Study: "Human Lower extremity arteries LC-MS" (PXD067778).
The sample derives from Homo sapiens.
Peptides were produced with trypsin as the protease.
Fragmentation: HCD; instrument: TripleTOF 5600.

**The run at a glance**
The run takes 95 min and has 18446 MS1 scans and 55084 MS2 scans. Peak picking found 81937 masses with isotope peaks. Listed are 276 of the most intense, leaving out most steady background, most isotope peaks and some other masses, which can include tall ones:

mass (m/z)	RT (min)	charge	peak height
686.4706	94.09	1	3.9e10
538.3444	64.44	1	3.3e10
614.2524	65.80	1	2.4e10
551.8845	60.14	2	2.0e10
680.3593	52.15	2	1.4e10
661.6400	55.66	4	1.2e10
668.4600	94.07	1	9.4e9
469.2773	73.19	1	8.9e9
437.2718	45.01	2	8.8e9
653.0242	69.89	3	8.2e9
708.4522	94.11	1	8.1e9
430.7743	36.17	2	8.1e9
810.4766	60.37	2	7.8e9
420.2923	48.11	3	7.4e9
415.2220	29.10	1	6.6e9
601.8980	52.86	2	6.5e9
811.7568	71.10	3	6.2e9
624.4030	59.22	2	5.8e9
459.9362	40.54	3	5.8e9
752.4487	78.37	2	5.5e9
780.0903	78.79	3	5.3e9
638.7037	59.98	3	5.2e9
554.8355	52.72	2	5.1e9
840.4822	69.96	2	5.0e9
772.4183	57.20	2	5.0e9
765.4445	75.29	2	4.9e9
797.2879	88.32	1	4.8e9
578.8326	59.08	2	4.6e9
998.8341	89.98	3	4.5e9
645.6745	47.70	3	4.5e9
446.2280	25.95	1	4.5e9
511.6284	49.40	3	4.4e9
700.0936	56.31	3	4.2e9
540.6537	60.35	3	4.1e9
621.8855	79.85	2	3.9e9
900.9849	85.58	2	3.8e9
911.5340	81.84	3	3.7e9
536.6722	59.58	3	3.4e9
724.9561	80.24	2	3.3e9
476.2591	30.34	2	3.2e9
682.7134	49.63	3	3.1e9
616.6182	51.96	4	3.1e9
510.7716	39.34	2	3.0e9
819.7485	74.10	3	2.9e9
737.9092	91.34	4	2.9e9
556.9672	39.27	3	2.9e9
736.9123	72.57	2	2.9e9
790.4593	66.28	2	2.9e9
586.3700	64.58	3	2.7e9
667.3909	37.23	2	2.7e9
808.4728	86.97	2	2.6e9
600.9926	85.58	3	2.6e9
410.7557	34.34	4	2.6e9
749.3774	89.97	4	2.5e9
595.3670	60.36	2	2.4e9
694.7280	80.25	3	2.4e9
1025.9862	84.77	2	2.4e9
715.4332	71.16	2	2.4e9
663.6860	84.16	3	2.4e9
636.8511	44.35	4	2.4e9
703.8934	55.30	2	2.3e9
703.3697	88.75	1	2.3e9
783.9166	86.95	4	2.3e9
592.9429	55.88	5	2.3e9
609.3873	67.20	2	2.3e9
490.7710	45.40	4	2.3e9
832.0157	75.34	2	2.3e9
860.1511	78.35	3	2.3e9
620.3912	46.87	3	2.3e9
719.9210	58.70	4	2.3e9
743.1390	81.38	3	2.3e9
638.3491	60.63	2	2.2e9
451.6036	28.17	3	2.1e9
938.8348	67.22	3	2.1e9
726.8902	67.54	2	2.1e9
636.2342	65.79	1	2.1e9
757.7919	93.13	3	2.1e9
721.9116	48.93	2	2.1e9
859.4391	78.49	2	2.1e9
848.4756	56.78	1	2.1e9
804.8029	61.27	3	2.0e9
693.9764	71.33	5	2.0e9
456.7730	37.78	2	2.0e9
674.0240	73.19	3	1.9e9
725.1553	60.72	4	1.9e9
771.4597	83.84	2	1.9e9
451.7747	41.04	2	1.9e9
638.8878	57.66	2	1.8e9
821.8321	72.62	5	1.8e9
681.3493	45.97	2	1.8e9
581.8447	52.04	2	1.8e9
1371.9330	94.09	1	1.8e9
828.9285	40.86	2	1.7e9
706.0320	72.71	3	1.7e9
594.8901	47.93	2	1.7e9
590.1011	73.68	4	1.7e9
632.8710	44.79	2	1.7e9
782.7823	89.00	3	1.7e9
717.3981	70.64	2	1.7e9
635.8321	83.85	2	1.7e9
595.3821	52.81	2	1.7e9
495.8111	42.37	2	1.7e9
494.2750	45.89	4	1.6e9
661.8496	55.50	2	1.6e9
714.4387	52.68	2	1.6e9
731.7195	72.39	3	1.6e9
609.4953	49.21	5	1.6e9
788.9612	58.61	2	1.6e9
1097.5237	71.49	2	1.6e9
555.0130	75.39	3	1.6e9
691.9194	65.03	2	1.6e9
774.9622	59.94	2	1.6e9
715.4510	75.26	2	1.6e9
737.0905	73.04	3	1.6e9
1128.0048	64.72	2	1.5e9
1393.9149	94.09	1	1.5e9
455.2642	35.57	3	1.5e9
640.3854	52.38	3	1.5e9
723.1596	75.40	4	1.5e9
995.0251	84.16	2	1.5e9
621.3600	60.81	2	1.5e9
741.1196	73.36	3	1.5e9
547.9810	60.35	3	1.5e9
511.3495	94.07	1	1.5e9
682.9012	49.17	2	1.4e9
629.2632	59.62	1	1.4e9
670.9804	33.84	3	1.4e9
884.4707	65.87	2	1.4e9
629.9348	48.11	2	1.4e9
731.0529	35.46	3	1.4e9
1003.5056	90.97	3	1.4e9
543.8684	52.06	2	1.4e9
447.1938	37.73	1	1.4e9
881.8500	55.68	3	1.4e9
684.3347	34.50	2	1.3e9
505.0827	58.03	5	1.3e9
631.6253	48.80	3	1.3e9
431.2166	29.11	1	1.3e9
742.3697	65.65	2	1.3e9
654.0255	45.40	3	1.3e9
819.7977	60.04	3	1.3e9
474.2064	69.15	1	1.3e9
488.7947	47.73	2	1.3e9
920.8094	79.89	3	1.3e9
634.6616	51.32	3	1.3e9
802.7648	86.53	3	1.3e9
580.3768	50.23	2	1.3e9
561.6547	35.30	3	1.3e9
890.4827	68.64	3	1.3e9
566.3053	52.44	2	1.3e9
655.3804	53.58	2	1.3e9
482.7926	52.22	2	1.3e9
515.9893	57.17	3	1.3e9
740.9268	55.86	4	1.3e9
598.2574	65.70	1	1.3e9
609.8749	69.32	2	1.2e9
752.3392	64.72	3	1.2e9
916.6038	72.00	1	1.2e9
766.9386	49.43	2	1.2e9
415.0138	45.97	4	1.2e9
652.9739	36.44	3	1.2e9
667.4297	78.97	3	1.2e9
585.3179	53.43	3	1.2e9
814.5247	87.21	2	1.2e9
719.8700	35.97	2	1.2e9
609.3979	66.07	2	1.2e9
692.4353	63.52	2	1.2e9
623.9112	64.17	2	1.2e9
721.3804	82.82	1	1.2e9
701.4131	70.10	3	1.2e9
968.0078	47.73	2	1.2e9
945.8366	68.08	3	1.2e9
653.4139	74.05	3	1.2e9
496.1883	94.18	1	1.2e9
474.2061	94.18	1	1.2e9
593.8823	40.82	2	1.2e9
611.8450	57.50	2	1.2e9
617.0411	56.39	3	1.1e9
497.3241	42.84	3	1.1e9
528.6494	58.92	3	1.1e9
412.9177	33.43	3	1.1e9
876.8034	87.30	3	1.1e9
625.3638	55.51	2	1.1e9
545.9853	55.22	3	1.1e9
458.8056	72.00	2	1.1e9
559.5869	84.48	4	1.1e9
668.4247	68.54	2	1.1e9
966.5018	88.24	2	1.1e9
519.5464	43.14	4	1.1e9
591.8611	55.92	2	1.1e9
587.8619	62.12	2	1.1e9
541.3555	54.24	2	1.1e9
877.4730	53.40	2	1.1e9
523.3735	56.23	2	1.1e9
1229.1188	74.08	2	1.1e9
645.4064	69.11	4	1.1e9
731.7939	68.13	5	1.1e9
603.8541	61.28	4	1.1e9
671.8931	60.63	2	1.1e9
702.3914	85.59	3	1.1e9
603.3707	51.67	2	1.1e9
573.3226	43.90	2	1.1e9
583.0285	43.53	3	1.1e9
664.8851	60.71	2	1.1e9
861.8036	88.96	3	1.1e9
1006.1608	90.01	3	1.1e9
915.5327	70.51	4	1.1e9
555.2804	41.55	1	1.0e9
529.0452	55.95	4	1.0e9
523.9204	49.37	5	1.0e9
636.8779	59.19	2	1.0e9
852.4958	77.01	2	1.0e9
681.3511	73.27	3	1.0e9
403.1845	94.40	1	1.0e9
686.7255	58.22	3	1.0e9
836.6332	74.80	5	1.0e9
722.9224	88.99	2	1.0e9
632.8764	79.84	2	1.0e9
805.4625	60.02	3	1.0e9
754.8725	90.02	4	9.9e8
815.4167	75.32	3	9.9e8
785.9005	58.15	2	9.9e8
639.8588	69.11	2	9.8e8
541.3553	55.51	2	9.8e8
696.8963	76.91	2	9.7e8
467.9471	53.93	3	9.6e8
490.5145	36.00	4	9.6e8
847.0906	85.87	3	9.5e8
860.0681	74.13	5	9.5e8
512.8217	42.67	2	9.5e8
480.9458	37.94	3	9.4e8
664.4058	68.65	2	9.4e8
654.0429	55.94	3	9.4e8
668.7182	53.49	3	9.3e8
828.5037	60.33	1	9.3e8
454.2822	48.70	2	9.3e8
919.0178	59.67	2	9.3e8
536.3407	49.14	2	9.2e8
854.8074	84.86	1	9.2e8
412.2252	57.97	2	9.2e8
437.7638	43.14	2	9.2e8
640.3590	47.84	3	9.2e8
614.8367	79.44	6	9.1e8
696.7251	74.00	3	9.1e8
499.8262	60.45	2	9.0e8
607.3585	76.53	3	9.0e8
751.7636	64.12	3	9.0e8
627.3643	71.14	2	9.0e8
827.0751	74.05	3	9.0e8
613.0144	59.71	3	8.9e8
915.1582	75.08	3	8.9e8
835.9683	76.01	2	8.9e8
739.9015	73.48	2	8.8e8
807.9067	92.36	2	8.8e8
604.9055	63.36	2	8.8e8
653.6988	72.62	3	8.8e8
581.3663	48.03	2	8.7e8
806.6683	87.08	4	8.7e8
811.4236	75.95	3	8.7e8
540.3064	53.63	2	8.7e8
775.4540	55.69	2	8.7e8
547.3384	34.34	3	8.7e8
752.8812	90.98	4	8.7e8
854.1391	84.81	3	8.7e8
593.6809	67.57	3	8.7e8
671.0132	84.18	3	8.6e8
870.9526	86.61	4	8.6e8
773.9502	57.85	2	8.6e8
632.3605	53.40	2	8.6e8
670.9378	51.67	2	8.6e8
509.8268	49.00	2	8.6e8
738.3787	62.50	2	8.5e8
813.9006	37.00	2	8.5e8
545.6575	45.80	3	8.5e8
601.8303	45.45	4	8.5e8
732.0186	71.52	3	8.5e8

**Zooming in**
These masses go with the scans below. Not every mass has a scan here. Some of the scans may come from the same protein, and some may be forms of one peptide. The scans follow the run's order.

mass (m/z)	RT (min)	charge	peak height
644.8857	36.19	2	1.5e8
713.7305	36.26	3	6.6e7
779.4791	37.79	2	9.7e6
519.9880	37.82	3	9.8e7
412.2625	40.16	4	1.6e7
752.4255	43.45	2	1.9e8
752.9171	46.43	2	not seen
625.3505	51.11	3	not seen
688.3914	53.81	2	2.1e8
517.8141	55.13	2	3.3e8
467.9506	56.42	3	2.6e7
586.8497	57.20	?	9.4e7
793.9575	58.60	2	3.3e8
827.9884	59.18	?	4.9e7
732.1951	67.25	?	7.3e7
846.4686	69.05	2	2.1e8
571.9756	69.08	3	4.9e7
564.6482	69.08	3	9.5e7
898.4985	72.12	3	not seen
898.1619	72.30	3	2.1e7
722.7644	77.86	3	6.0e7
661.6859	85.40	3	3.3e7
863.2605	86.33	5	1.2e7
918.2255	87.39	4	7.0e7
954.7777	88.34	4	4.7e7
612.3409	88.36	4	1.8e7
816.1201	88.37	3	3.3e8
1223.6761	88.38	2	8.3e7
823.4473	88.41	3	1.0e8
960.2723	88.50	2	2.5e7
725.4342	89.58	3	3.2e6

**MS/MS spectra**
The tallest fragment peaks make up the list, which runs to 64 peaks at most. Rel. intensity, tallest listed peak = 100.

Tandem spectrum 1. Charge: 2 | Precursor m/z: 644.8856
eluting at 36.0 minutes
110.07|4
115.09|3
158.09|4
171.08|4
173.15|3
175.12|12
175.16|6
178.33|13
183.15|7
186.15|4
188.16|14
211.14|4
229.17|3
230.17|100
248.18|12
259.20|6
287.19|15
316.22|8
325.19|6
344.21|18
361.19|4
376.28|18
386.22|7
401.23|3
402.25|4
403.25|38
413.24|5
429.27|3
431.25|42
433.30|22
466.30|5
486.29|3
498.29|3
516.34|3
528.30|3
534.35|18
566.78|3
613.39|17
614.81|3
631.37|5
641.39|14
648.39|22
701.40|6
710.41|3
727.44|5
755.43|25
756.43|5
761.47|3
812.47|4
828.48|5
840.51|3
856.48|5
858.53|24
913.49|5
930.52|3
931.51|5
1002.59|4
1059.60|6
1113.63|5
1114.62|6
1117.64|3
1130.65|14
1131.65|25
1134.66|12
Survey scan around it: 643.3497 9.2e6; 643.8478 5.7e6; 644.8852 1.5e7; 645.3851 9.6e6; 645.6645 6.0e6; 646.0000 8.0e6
Possible peptides:
- [TMT6plex]-GGSPLNTGK[TMT6plex] (prob. 99%)
Peak assignments:
y1	376.28
y2	433.30
y3	534.35
y4	648.39
y5	761.47
y6	858.53
y8	1002.59
b1	287.19
b2	344.21
b3	431.25
b4	528.30
b5	641.39
b6	755.43
b7	856.48
b8	913.49
y3-H2O	516.34
y4-NH3	631.37
y6-H2O	840.51
b3-H2O	413.24
a1	259.20
a2	316.22
a3	403.25
a5	613.39
a6	727.44
a7	828.48
internal PL-CO	183.15
internal PL	211.14
internal PLN	325.19
whole tag	230.17

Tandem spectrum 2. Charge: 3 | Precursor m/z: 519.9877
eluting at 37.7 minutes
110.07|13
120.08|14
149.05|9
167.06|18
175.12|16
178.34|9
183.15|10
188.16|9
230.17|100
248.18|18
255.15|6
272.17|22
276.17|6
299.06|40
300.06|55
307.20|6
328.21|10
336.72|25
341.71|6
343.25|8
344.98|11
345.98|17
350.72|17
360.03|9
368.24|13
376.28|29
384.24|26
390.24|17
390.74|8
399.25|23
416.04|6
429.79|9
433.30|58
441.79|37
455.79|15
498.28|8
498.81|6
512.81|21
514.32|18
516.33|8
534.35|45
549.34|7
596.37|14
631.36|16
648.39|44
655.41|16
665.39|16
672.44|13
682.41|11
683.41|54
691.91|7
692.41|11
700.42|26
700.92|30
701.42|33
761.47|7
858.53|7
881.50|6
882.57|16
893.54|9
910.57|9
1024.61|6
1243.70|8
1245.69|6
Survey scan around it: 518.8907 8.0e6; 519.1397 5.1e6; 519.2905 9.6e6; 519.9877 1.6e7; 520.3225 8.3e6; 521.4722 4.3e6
Against scan 1, this peptide measures about 269.18 Da heavier. Shared peaks include scan 1's y1, y2, y3, y4, y5 and y6. Shifted by that mass: scan 1's b5 to 910.57 (b7 here), b6 to 1024.61 (b8 here).
Possible peptides:
- [TMT6plex]-LRGGSPLNTGK[TMT6plex] (prob. 99%)
Peak assignments:
y1	376.28
y2	433.30
y3	534.35
y4	648.39
y5	761.47
y6	858.53
b1	343.25
b4(2+)	307.20
b5(2+)	350.72
b6(2+)	399.25
b7	910.57
b7(2+)	455.79
b8	1024.61
b8(2+)	512.81
y3-H2O	516.33
y4-NH3	631.36
b4-NH3	596.37
b5-H2O	682.41
b5-NH3	683.41
b5-H2O(2+)	341.71
b6-H2O(2+)	390.24
b7-NH3	893.54
p-NH3(3+)	514.32
whole tag	230.17

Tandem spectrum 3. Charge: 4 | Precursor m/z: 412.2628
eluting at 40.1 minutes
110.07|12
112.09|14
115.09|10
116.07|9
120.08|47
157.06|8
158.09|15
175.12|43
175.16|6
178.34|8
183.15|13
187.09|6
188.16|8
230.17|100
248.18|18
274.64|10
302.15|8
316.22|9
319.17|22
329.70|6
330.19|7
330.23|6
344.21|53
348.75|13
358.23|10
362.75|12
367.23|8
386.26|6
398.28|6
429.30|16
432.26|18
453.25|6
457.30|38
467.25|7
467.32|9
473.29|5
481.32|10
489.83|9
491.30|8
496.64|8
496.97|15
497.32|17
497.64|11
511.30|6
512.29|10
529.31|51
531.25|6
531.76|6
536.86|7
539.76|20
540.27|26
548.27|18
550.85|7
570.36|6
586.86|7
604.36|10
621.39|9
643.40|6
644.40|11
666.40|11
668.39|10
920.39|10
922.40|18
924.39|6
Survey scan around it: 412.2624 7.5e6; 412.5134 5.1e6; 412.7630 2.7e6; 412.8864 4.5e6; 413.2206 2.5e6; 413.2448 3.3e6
Possible peptides:
- [TMT6plex]-NIFK[TMT6plex]RPLGSR (prob. 99%)
Peak assignments:
y1	175.12
y3	319.17
y4	432.26
y5	529.31
b1	344.21
b2	457.30
b3	604.36
b4(2+)	481.32
y1-NH3	158.09
y3-NH3	302.15
y5-H2O	511.30
y5-NH3	512.29
y6-NH3	668.39
y8-NH3(2+)	586.86
y9-NH3(2+)	643.40
b5-NH3(2+)	550.85
a1	316.22
a2	429.30
imm. R-NH3	112.09
imm. F	120.08
whole tag	230.17

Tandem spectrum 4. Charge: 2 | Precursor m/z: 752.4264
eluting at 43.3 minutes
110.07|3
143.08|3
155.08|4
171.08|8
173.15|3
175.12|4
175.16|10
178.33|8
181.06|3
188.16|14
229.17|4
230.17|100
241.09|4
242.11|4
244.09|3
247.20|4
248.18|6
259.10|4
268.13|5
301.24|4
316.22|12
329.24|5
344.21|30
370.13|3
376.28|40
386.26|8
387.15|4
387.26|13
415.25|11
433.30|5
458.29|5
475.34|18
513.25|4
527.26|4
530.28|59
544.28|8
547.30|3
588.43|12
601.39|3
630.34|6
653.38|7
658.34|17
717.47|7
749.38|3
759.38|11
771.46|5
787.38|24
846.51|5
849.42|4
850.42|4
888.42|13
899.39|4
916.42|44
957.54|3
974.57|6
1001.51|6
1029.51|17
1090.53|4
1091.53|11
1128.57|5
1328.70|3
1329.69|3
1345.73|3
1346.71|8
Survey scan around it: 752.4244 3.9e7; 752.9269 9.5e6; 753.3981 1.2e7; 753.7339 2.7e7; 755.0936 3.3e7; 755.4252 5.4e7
Possible peptides:
- [TMT6plex]-NADQEELVK[TMT6plex] (prob. 99%)
Peak assignments:
y1	376.28
y2	475.34
y3	588.43
y4	717.47
y5	846.51
y6	974.57
b1	344.21
b2	415.25
b3	530.28
b4	658.34
b5	787.38
b6	916.42
b7	1029.51
b8	1128.57
y6-NH3	957.54
b3-NH3	513.25
b6-NH3	899.39
a1	316.22
a2	387.26
a4	630.34
a5	759.38
a6	888.42
a7	1001.51
internal DQ	244.09
internal QEE	387.15
whole tag	230.17

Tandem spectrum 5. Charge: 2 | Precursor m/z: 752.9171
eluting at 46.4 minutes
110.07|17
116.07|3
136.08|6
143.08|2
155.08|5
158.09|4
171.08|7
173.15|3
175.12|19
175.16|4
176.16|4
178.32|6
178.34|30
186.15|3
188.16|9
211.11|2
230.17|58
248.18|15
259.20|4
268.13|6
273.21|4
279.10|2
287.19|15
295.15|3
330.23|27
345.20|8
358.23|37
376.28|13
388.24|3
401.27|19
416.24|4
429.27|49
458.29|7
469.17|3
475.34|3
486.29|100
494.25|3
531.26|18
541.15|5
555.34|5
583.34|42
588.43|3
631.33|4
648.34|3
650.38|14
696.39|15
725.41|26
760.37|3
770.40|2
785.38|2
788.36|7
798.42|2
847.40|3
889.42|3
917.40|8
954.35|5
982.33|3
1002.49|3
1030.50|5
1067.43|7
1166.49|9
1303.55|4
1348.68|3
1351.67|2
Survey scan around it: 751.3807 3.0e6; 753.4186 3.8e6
Against scan 4, the neutral mass is about 0.98 Da heavier. Recurring here: that scan's y1, y2 and y3. Moved by the same mass: scan 4's b1 to 345.20, b2 to 416.24, b3 to 531.26, b5 to 788.36, b6 to 917.40.
Possible peptides:
- [TMT6plex]-N[Deamidated]ADQEELVK[TMT6plex] (prob. 85%)
Peak assignments:
y1	376.28
y2	475.34
y3	588.43
b1	345.20
b2	416.24
b3	531.26
b5	788.36
b6	917.40
b7	1030.50
a2	388.24
a5	760.37
a7	1002.49
whole tag	230.17

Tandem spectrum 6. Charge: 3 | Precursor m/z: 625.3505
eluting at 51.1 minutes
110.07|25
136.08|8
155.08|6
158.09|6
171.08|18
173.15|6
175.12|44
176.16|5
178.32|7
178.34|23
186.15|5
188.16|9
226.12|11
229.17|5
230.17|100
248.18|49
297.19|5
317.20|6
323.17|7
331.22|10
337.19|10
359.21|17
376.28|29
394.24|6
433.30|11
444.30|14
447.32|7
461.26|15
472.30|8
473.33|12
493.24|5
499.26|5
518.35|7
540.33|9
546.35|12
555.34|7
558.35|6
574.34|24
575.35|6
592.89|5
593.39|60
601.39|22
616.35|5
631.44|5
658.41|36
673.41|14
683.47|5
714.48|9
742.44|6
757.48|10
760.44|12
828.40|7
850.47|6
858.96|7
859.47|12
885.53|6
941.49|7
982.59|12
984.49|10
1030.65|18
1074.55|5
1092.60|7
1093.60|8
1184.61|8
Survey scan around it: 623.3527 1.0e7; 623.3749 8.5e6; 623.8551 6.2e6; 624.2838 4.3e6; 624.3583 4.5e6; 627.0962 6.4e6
Possible peptides:
- [TMT6plex]-SSGIVSLGVGDRNIDR (prob. 90%)
Peak assignments:
y1	175.12
y5(2+)	337.19
b1	317.20
b3	461.26
b4	574.34
b5	673.41
b6	760.44
b15(2+)	850.47
y1-NH3	158.09
y4-H2O	499.26
y7-NH3	828.40
y9-NH3	984.49
y11-NH3	1184.61
b6-H2O	742.44
a4	546.35
whole tag	230.17

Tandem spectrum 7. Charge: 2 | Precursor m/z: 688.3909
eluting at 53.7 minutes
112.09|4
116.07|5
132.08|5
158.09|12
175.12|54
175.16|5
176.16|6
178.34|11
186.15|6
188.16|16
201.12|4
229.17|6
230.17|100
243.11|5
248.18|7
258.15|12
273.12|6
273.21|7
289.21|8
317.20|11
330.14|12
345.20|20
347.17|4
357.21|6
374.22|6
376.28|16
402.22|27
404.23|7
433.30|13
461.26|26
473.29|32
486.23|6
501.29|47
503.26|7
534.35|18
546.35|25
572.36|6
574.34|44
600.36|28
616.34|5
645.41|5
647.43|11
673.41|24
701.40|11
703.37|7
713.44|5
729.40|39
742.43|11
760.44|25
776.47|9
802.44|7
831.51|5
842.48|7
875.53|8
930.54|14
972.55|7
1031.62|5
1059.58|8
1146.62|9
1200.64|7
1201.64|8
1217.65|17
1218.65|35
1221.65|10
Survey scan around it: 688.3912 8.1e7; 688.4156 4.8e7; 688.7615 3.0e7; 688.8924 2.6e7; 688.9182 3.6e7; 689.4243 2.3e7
Relative to scan 6, this peptide measures about 498.26 Da lighter. The peaks in common include that scan's b1, b3, b4, b5, b6 and y1.
Possible peptides:
- [TMT6plex]-SSGIVSLGVGDR (prob. 99%)
Peak assignments:
y1	175.12
y3	347.17
y5	503.26
y6	616.34
y7	703.37
y8	802.44
y10	972.55
y11	1059.58
b1	317.20
b2	404.23
b3	461.26
b4	574.34
b5	673.41
b6	760.44
b8	930.54
y1-NH3	158.09
y2-NH3	273.12
y3-NH3	330.14
y5-NH3	486.23
b6-H2O	742.43
a1	289.21
a4	546.35
a5	645.41
internal SGI	258.15
internal SGIV	357.21
imm. R-NH3	112.09
whole tag	230.17
Likely co-fragmented peptide: [TMT6plex]-DGVVEITGK[TMT6plex], charge 2, m/z 688.42; its peaks: y1 376.28, b2 402.22, y2 433.30, b3 501.29, y3 534.35, b4 600.36, y4 647.43, b5 729.40, y5 776.47, b6 842.48, y6 875.53, y8 1031.62

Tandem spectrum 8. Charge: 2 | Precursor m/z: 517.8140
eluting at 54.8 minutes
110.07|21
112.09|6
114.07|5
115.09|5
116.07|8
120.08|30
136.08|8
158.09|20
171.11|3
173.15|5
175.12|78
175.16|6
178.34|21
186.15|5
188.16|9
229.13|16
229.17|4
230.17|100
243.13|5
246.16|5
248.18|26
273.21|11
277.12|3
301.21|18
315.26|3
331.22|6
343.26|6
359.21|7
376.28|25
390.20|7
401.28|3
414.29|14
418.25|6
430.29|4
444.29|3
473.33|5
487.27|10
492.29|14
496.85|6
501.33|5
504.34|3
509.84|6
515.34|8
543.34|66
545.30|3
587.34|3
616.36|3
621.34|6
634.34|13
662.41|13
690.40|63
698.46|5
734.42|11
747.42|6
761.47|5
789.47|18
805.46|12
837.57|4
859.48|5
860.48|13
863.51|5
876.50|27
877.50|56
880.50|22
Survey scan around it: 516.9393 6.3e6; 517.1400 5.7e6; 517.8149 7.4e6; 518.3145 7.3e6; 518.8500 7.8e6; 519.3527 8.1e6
Possible peptides:
- [TMT6plex]-ALEFVAR (prob. 99%)
Peak assignments:
y1	175.12
y2	246.16
y4	492.29
y5	621.34
y6	734.42
b1	301.21
b2	414.29
b3	543.34
b4	690.40
b5	789.47
y1-NH3	158.09
y2-NH3	229.13
a1	273.21
a3	515.34
a4	662.41
a5	761.47
internal VA	171.11
internal LE	243.13
internal EF	277.12
internal LEF	390.20
imm. R-NH3	112.09
imm. F	120.08
whole tag	230.17

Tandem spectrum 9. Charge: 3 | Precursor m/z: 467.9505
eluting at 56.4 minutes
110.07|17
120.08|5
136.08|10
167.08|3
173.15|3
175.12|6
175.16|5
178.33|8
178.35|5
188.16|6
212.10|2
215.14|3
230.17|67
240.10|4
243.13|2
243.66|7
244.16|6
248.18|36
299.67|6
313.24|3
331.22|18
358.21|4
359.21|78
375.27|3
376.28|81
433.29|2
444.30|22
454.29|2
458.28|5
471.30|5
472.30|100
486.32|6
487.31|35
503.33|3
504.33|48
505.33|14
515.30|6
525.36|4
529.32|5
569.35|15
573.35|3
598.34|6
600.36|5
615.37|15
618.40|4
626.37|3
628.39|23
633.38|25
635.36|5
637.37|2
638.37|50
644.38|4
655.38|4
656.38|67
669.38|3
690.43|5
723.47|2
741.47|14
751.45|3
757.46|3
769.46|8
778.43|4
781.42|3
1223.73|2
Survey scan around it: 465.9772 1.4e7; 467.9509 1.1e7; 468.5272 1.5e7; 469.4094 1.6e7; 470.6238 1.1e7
Possible peptides:
- [TMT6plex]-ELPSLEQK[TMT6plex] (prob. 99%)
Peak assignments:
y1	376.28
y2	504.33
y3	633.38
b1	359.21
b2	472.30
b3	569.35
b4	656.38
b5	769.46
y2-NH3	487.31
y2-NH3(2+)	244.16
y3-H2O	615.37
b2-H2O	454.29
b4-H2O	638.37
b5-H2O	751.45
a1	331.22
a2	444.30
a4	628.39
a5	741.47
internal LE-CO	215.14
internal LE	243.13
whole tag	230.17

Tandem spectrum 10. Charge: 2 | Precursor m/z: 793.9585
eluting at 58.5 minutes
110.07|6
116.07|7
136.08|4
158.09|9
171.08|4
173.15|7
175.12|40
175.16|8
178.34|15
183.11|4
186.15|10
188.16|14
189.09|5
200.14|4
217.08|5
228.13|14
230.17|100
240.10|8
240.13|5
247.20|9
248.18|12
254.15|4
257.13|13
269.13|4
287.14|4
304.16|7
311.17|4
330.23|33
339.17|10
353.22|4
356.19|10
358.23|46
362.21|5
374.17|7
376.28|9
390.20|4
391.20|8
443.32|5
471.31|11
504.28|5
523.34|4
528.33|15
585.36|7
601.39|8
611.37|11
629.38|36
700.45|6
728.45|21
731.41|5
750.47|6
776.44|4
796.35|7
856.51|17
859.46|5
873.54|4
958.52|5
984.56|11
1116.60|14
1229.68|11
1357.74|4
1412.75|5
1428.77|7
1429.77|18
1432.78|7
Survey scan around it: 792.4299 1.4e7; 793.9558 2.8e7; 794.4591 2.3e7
Possible peptides:
- [TMT6plex]-QLGTVQQVISER (prob. 99%)
Peak assignments:
y1	175.12
y2	304.16
y3	391.20
y4	504.28
y6	731.41
y7	859.46
y8	958.52
y10	1116.60
y11	1229.68
b1	358.23
b2	471.31
b3	528.33
b4	629.38
b5	728.45
b6	856.51
b7	984.56
y1-NH3	158.09
y2-NH3	287.14
y3-NH3	374.17
b4-H2O	611.37
a1	330.23
a2	443.32
a4	601.39
a5	700.45
internal SE-CO	189.09
internal VQ-CO	200.14
internal SE	217.08
internal VQ	228.13
internal QQ	257.13
internal VQQ	356.19
whole tag	230.17

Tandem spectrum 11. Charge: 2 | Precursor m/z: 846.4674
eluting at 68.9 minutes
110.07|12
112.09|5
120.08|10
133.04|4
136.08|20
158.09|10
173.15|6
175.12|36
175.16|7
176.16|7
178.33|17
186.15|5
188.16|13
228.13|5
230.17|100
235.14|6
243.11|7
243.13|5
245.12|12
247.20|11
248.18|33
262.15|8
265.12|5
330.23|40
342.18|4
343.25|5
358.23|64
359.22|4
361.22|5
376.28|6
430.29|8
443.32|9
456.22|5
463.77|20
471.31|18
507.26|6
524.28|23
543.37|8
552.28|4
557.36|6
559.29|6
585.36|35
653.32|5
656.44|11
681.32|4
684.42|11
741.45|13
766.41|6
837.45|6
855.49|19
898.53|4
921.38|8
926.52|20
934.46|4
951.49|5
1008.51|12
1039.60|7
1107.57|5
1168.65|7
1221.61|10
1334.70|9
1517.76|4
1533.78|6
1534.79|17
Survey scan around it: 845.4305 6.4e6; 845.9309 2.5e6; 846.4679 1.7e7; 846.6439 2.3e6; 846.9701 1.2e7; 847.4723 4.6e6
Possible peptides:
- [TMT6plex]-QINVGNALEYVSR (prob. 99%)
Peak assignments:
y1	175.12
y2	262.15
y3	361.22
y4	524.28
y5	653.32
y6	766.41
y7	837.45
y8	951.49
y9	1008.51
y11	1221.61
y12	1334.70
b1	358.23
b2	471.31
b3	585.36
b4	684.42
b5	741.45
b6	855.49
b7	926.52
b8	1039.60
b9	1168.65
y1-NH3	158.09
y2-NH3	245.12
y4-NH3	507.26
y8-NH3	934.46
a1	330.23
a2	443.32
a3	557.36
a7	898.53
internal IN	228.13
internal GNA	243.11
internal LE	243.13
internal VGNA	342.18
imm. R-NH3	112.09
imm. Y	136.08
whole tag	230.17

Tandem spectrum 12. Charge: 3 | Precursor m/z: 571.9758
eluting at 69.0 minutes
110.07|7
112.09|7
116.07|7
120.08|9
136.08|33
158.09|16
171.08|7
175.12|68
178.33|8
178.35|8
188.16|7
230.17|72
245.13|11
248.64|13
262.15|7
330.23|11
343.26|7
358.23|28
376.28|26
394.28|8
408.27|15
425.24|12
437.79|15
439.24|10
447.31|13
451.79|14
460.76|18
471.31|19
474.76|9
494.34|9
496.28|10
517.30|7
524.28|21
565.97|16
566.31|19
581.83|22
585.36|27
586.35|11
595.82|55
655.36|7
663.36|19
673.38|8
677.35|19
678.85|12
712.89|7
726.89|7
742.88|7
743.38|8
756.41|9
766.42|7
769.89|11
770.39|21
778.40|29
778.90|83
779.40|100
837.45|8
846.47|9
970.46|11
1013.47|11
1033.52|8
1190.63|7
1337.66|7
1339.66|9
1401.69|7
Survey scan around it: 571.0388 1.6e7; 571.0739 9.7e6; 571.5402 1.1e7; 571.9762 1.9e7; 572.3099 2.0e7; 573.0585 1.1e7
Possible peptides: none found

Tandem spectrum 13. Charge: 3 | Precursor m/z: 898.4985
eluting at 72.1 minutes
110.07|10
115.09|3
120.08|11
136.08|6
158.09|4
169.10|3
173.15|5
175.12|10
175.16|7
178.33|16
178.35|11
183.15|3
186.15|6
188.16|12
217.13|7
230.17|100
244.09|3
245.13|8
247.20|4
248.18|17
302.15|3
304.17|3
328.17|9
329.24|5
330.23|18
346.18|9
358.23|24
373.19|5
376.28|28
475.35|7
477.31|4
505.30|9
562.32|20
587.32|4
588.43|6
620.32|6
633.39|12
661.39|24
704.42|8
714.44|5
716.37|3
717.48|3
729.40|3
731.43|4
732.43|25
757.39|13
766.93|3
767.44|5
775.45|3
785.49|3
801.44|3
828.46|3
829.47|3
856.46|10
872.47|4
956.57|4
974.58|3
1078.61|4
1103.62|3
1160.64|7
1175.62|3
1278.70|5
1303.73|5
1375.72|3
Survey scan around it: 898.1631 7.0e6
Possible peptides:
- [TMT6plex]-QFGVAPFTIARN[Deamidated]ADQEELVK[TMT6plex] via the M+1 peak (prob. 90%)
Peak assignments:
y1	376.28
y2	475.35
y3	588.43
y4	717.48
y6	974.58
y8	1160.64
b1	358.23
b2	505.30
b3	562.32
b4	661.39
b5	732.43
b12(2+)	766.93
y6-H2O	956.57
a1	330.23
a2	477.31
a4	633.39
internal FGV	304.17
internal PFT-H2O	328.17
internal PFT	346.18
imm. F	120.08
whole tag	230.17

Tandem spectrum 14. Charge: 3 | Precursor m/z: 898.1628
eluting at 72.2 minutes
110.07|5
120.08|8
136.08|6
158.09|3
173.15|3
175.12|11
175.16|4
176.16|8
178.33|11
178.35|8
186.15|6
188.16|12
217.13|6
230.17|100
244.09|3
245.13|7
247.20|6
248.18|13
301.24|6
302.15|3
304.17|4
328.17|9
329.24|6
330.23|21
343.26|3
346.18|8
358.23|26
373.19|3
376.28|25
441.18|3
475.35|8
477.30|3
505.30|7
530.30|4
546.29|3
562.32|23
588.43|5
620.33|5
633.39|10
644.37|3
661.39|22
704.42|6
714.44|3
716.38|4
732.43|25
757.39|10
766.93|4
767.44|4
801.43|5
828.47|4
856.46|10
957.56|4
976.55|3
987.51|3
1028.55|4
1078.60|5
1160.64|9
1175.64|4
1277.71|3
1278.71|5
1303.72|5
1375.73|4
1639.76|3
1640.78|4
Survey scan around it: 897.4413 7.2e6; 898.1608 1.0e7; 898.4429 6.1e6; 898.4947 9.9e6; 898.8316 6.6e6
Compared with scan 5, the neutral mass is about 1187.65 Da heavier. Shared peaks include scan 5's y1, y2 and y3.
Possible peptides:
- [TMT6plex]-QFGVAPFTIARN[Deamidated]ADQEELVK[TMT6plex] (prob. 95%)
Peak assignments:
y1	376.28
y2	475.35
y3	588.43
y8	1160.64
b1	358.23
b2	505.30
b3	562.32
b4	661.39
b5	732.43
b7	976.55
b12(2+)	766.93
a1	330.23
a2	477.30
a4	633.39
internal FGV	304.17
internal PFT-H2O	328.17
internal PFT	346.18
imm. F	120.08
whole tag	230.17
b12(2+) M+1	767.44

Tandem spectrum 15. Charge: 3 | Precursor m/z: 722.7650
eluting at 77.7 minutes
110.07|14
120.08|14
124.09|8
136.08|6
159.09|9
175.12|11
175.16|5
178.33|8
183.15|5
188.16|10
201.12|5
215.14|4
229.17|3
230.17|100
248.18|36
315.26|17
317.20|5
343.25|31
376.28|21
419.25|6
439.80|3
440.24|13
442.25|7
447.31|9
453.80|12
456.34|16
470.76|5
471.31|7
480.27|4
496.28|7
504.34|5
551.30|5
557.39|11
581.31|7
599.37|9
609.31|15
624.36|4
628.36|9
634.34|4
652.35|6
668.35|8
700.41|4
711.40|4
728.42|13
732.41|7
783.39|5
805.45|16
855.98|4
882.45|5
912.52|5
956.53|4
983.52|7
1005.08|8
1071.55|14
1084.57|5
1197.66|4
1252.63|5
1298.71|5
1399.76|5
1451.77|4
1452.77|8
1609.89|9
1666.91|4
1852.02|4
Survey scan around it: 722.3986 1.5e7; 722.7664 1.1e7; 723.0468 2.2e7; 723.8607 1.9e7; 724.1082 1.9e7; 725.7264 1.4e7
Possible peptides:
- [TMT6plex]-LLTPITTLTSEQIQK[TMT6plex] and a sodium ion in place of a proton (+21.982 Da), position not fixed by the fragments (prob. 90%)
Peak assignments:
y1	376.28
y2	504.34
y7	1084.57
y8	1197.66
y9	1298.71
y10	1399.76
y12	1609.89
y12(2+)	805.45
y13(2+)	855.98
y14(2+)	912.52
b1	343.25
b2	456.34
b3	557.39
y5-NH3(2+)	440.24
a1	315.26
whole tag	230.17

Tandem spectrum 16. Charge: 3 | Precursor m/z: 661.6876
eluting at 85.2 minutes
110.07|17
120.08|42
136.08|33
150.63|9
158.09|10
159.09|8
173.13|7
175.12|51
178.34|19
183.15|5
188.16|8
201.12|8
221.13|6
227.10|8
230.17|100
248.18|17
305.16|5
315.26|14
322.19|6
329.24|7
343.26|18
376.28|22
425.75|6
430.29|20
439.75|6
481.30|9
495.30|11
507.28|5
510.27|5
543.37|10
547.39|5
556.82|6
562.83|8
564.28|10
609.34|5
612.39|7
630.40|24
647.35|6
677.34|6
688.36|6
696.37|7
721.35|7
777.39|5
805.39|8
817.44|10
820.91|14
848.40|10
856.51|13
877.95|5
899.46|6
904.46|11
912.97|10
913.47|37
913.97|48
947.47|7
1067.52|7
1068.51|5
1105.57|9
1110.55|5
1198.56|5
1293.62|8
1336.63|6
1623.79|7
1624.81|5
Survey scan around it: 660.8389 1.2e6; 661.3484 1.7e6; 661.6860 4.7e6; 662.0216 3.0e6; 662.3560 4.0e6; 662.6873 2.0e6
Possible peptides:
- [TMT6plex]-ISLSPEYVFSVSTFR with a sodium ion in place of a proton (+21.982 Da); the site is not settled (prob. 90%)
Peak assignments:
y1	175.12
y2	322.19
y4	510.27
y5	609.34
y6	696.37
y9	1105.57
y11(2+)	677.34
y13(2+)	777.39
y14(2+)	820.91
b1	343.26
b2	430.29
b3	543.37
b4	630.40
y1-NH3	158.09
y2-NH3	305.16
y11-NH3	1336.63
y14-NH3	1623.79
b4-H2O	612.39
a1	315.26
imm. F	120.08
imm. Y	136.08
whole tag	230.17

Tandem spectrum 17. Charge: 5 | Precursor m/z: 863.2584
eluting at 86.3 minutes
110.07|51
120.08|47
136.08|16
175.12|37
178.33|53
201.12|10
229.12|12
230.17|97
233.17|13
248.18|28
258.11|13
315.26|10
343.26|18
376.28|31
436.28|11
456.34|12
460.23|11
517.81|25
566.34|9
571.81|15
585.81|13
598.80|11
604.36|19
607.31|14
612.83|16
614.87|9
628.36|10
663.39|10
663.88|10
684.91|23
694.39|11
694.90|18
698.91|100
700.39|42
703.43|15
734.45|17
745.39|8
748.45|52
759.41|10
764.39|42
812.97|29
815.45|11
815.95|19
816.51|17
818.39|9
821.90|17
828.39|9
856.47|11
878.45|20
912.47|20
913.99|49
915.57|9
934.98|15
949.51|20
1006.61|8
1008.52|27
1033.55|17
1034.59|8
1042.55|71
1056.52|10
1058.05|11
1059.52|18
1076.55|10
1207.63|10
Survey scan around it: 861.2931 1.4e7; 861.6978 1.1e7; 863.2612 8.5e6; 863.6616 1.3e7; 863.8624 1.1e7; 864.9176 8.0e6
Possible peptides:
- [TMT6plex]-LLASTRYPPPAVESDAADIVFLIDSSEGVRPDGFAHIR via the M+1 peak (prob. 99%)
Peak assignments:
y1	175.12
y6	700.39
y8	912.47
y11(2+)	612.83
y14(2+)	764.39
y15(2+)	821.90
y16(2+)	878.45
y17(2+)	934.98
y18(2+)	1008.52
y19(2+)	1058.05
y22(2+)	1207.63
b1	343.26
b2	456.34
b6(2+)	436.28
b7(2+)	517.81
b8(2+)	566.34
b9(2+)	614.87
b10(2+)	663.39
b11(2+)	698.91
b12(2+)	748.45
b13(2+)	812.97
b15(2+)	913.99
b16(2+)	949.51
b18(2+)	1042.55
b18-H2O(2+)	1033.55
a1	315.26
internal VE-CO	201.12
internal VE	229.12
internal DAA	258.11
imm. H	110.07
imm. F	120.08
imm. Y	136.08
whole tag	230.17

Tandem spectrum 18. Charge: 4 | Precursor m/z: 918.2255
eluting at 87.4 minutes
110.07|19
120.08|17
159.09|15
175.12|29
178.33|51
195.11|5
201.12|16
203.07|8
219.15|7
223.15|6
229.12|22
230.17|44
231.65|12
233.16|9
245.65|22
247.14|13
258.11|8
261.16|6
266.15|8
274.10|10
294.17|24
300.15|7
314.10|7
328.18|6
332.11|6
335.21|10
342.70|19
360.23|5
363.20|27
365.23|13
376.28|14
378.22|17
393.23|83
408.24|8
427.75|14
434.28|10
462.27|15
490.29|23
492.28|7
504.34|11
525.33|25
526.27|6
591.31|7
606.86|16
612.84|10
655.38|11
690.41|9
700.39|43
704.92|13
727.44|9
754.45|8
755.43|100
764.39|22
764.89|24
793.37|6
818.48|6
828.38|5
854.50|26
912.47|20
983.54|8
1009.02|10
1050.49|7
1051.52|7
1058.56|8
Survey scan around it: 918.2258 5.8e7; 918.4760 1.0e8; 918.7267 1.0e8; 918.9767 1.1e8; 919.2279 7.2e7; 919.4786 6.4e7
Possible peptides:
- [TMT6plex]-YPPPAVESDAADIVFLIDSSEGVRPDGFAHIR (prob. 90%)
Peak assignments:
y1	175.12
y6	700.39
y8	912.47
y11(2+)	612.84
y14(2+)	764.39
b1	393.23
b2	490.29
b5	755.43
b6	854.50
b7	983.54
y3-NH3	408.24
y9-NH3(2+)	526.27
a5	727.44
internal PP	195.11
internal VE-CO	201.12
internal SD	203.07
internal VF-CO	219.15
internal VE	229.12
internal FL-CO	233.16
internal VF	247.14
internal DAA	258.11
internal FL	261.16
internal PPA	266.15
internal SDA	274.10
internal AVE	300.15
internal ESD-H2O	314.10
internal DIV	328.18
internal ESD	332.11
internal IVF	360.23
internal PPPA	363.20
internal PPPAV	462.27
internal PPPAVE	591.31
imm. H	110.07
imm. F	120.08
whole tag	230.17
y14(2+) M+1	764.89

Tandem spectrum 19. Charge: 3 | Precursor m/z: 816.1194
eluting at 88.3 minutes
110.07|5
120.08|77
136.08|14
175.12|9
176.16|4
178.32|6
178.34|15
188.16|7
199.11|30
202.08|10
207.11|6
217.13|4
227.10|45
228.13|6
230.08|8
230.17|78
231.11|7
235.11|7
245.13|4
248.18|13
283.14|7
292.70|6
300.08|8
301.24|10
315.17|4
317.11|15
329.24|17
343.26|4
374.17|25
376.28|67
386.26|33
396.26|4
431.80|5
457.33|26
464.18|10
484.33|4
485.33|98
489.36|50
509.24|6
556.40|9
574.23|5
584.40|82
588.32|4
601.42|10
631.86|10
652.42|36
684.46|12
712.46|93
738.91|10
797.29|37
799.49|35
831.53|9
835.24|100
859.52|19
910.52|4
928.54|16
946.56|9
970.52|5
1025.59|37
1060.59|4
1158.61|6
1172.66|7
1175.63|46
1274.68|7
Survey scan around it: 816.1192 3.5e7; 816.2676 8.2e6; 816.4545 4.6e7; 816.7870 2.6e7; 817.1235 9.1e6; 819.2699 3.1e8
Possible peptides:
- [TMT6plex]-VGVVQFSNDVFPEFYLK[TMT6plex] (prob. 99%)
Peak assignments:
y1	376.28
y2	489.36
y3	652.42
y4	799.49
y5	928.54
y6	1025.59
y7	1172.66
b1	329.24
b2	386.26
b3	485.33
b4	584.40
b5	712.46
b6	859.52
b7	946.56
b8	1060.59
b9	1175.63
y5-H2O	910.52
b9-NH3	1158.61
a1	301.24
a3	457.33
a4	556.40
a5	684.46
a6	831.53
internal PE-CO	199.11
internal SN	202.08
internal FS-CO	207.11
internal FP-CO	217.13
internal PE	227.10
internal VQ	228.13
internal ND	230.08
internal FS	235.11
internal FP	245.13
internal SND	317.11
internal FPE	374.17
internal FSND	464.18
imm. F	120.08
imm. Y	136.08
whole tag	230.17

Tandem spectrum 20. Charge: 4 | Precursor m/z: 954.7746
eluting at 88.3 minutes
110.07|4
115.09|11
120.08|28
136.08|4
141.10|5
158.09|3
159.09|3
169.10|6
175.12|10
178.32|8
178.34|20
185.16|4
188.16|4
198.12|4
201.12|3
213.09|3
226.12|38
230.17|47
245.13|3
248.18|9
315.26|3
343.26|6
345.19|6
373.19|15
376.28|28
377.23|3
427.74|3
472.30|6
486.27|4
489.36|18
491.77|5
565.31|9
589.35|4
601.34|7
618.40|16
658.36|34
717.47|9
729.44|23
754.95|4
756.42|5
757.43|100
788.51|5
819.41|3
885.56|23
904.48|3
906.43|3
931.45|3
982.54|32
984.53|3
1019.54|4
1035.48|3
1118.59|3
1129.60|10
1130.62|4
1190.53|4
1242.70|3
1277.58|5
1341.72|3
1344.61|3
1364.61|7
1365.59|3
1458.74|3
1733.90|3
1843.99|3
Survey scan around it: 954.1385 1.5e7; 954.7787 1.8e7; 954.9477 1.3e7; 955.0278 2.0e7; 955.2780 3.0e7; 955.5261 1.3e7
Possible peptides:
- [TMT6plex]-IEEGVPQFLVLISSGK[TMT6plex]SDDEVDDPAVELK[TMT6plex] (prob. 99%)
Peak assignments:
y1	376.28
y2	489.36
y3	618.40
y4	717.47
y5	788.51
y6	885.56
y11	1458.74
b1	343.26
b2	472.30
b3	601.34
b4	658.36
b5	757.43
b7	982.54
b8	1129.60
b9	1242.70
a1	315.26
a5	729.44
internal PA-CO	141.10
internal PA	169.10
internal PQ-CO	198.12
internal IS	201.12
internal DP	213.09
internal PQ	226.12
internal PQF	373.19
internal PQFL	486.27
internal SSGK[TMT6plex]	589.35
imm. F	120.08
whole tag	230.17

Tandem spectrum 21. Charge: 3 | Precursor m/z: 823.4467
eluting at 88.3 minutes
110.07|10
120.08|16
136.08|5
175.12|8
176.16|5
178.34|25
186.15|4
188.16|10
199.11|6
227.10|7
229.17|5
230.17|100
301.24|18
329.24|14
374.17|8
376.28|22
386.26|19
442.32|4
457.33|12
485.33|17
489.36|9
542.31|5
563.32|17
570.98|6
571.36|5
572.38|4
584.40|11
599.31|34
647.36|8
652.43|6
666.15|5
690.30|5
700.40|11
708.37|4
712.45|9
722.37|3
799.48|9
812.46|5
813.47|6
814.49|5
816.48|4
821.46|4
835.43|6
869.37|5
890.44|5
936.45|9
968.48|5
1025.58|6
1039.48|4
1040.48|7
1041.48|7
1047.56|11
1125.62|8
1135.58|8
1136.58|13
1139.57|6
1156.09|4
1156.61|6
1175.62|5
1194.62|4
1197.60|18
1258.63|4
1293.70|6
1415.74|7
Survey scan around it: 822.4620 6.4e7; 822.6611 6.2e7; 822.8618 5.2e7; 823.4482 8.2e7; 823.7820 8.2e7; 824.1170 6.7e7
Possible peptides: unknown

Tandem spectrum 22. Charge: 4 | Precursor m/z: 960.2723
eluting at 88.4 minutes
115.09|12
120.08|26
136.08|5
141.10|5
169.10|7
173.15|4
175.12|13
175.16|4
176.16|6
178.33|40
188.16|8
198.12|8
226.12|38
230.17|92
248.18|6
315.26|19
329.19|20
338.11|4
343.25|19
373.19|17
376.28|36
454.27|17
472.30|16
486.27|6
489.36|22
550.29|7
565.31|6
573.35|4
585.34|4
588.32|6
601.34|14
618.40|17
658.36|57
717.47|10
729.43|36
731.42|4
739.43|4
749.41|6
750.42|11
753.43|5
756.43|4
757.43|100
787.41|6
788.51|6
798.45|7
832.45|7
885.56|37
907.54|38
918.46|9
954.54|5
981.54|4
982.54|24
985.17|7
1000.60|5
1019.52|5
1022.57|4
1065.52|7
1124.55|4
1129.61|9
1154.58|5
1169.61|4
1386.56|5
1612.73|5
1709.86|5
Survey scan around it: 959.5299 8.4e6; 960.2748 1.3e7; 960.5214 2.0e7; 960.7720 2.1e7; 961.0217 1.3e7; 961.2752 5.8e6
Against scan 20, the neutral mass is about 21.99 Da heavier. The peaks in common include scan 20's b7, b8, y1, y2, y3, y4, y5 and y6.
Possible peptides:
- [TMT6plex]-IEEGVPQFLVLISSGK[TMT6plex]SDDEVDDPAVELK[TMT6plex] and a sodium ion in place of a proton (+21.982 Da), position not fixed by the fragments (prob. 90%)
Peak assignments:
y1	376.28
y2	489.36
y3	618.40
y4	717.47
y5	788.51
y6	885.56
y7	1000.60
b1	343.25
b2	472.30
b3	601.34
b4	658.36
b5	757.43
b7	982.54
b8	1129.61
a1	315.26
a5	729.43
internal PA-CO	141.10
internal PA	169.10
internal PQ-CO	198.12
internal PQ	226.12
internal PQF	373.19
internal PQFL	486.27
internal PQFLV	585.34
imm. F	120.08
whole tag	230.17

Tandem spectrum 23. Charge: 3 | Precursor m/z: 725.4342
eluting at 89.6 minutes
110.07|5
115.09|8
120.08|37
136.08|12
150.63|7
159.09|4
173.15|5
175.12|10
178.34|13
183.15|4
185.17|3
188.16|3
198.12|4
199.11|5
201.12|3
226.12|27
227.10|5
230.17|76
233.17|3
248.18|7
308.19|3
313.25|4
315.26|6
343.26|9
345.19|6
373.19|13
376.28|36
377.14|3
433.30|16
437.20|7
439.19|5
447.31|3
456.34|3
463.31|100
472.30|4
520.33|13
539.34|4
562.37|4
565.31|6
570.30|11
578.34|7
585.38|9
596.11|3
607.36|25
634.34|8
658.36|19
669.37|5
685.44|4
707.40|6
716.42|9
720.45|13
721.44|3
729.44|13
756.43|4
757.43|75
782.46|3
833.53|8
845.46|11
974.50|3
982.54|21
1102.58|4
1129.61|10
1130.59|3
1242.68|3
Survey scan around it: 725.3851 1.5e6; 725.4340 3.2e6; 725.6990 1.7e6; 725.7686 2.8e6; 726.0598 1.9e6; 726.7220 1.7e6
Compared with scan 20, this peptide measures about 1641.79 Da lighter. Shared peaks include that scan's b1, b2, b4, b5, b7, b8 and y1.
Possible peptides:
- [TMT6plex]-IEEGVPQFLVLISSGK[TMT6plex] (prob. 99%)
Peak assignments:
y1	376.28
y2	433.30
y3	520.33
y4	607.36
y5	720.45
y6	833.53
b1	343.26
b2	472.30
b4	658.36
b5	757.43
b7	982.54
b8	1129.61
a1	315.26
a5	729.44
internal PQF	373.19
imm. F	120.08
whole tag	230.17

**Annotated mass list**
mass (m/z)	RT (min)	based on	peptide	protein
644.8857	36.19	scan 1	[TMT6plex]-GGSPLNTGK[TMT6plex]	COL6A3
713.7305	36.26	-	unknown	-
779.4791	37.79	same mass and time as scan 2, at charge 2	[TMT6plex]-LRGGSPLNTGK[TMT6plex]	COL6A3
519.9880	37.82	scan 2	[TMT6plex]-LRGGSPLNTGK[TMT6plex]	COL6A3
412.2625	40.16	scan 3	[TMT6plex]-NIFK[TMT6plex]RPLGSR	COL6A3
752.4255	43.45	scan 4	[TMT6plex]-NADQEELVK[TMT6plex]	COL6A3
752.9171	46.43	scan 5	[TMT6plex]-N[Deamidated]ADQEELVK[TMT6plex]	COL6A3
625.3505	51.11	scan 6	[TMT6plex]-SSGIVSLGVGDRNIDR	COL6A3
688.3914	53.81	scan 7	[TMT6plex]-SSGIVSLGVGDR	COL6A3
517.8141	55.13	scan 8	[TMT6plex]-ALEFVAR	COL6A3
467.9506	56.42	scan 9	[TMT6plex]-ELPSLEQK[TMT6plex]	COL6A3
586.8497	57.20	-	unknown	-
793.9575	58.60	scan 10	[TMT6plex]-QLGTVQQVISER	COL6A3
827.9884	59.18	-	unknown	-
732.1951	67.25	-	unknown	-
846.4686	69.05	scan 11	[TMT6plex]-QINVGNALEYVSR	COL6A3
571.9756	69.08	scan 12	unknown	-
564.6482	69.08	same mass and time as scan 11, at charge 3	[TMT6plex]-QINVGNALEYVSR	COL6A3
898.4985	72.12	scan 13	[TMT6plex]-QFGVAPFTIARN[Deamidated]ADQEELVK[TMT6plex] via the M+1 peak	COL6A3
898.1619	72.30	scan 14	[TMT6plex]-QFGVAPFTIARN[Deamidated]ADQEELVK[TMT6plex]	COL6A3
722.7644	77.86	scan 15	[TMT6plex]-LLTPITTLTSEQIQK[TMT6plex] + a sodium ion in place of a proton (+21.982 Da) (site open)	COL6A3
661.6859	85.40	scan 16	[TMT6plex]-ISLSPEYVFSVSTFR, carrying a sodium ion in place of a proton (+21.982 Da) at an undetermined site	COL6A3
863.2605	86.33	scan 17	[TMT6plex]-LLASTRYPPPAVESDAADIVFLIDSSEGVRPDGFAHIR via the M+1 peak	COL6A3
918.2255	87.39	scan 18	[TMT6plex]-YPPPAVESDAADIVFLIDSSEGVRPDGFAHIR	COL6A3
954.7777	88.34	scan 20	[TMT6plex]-IEEGVPQFLVLISSGK[TMT6plex]SDDEVDDPAVELK[TMT6plex]	COL6A3
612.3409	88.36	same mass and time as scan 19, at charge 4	[TMT6plex]-VGVVQFSNDVFPEFYLK[TMT6plex]	COL6A3
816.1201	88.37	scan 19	[TMT6plex]-VGVVQFSNDVFPEFYLK[TMT6plex]	COL6A3
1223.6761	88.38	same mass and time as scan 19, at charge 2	[TMT6plex]-VGVVQFSNDVFPEFYLK[TMT6plex]	COL6A3
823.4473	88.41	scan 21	unknown	-
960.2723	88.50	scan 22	[TMT6plex]-IEEGVPQFLVLISSGK[TMT6plex]SDDEVDDPAVELK[TMT6plex] plus a sodium ion in place of a proton (+21.982 Da), site not determined	COL6A3
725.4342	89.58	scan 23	[TMT6plex]-IEEGVPQFLVLISSGK[TMT6plex]	COL6A3

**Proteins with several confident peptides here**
- Scans 1, 2, 3, 4, 5, 6, 7, 8, 9, 10, 11, 13, 14, 15, 16, 17, 18, 19, 20, 22 and 23: 18 peptides of Collagen alpha-3(VI) chain (COL6A3, P12111). These scans cover residues 1193-1204, 1309-1456, 1475-1491, 1508-1525 and 1565-1580 of its 3177 residues.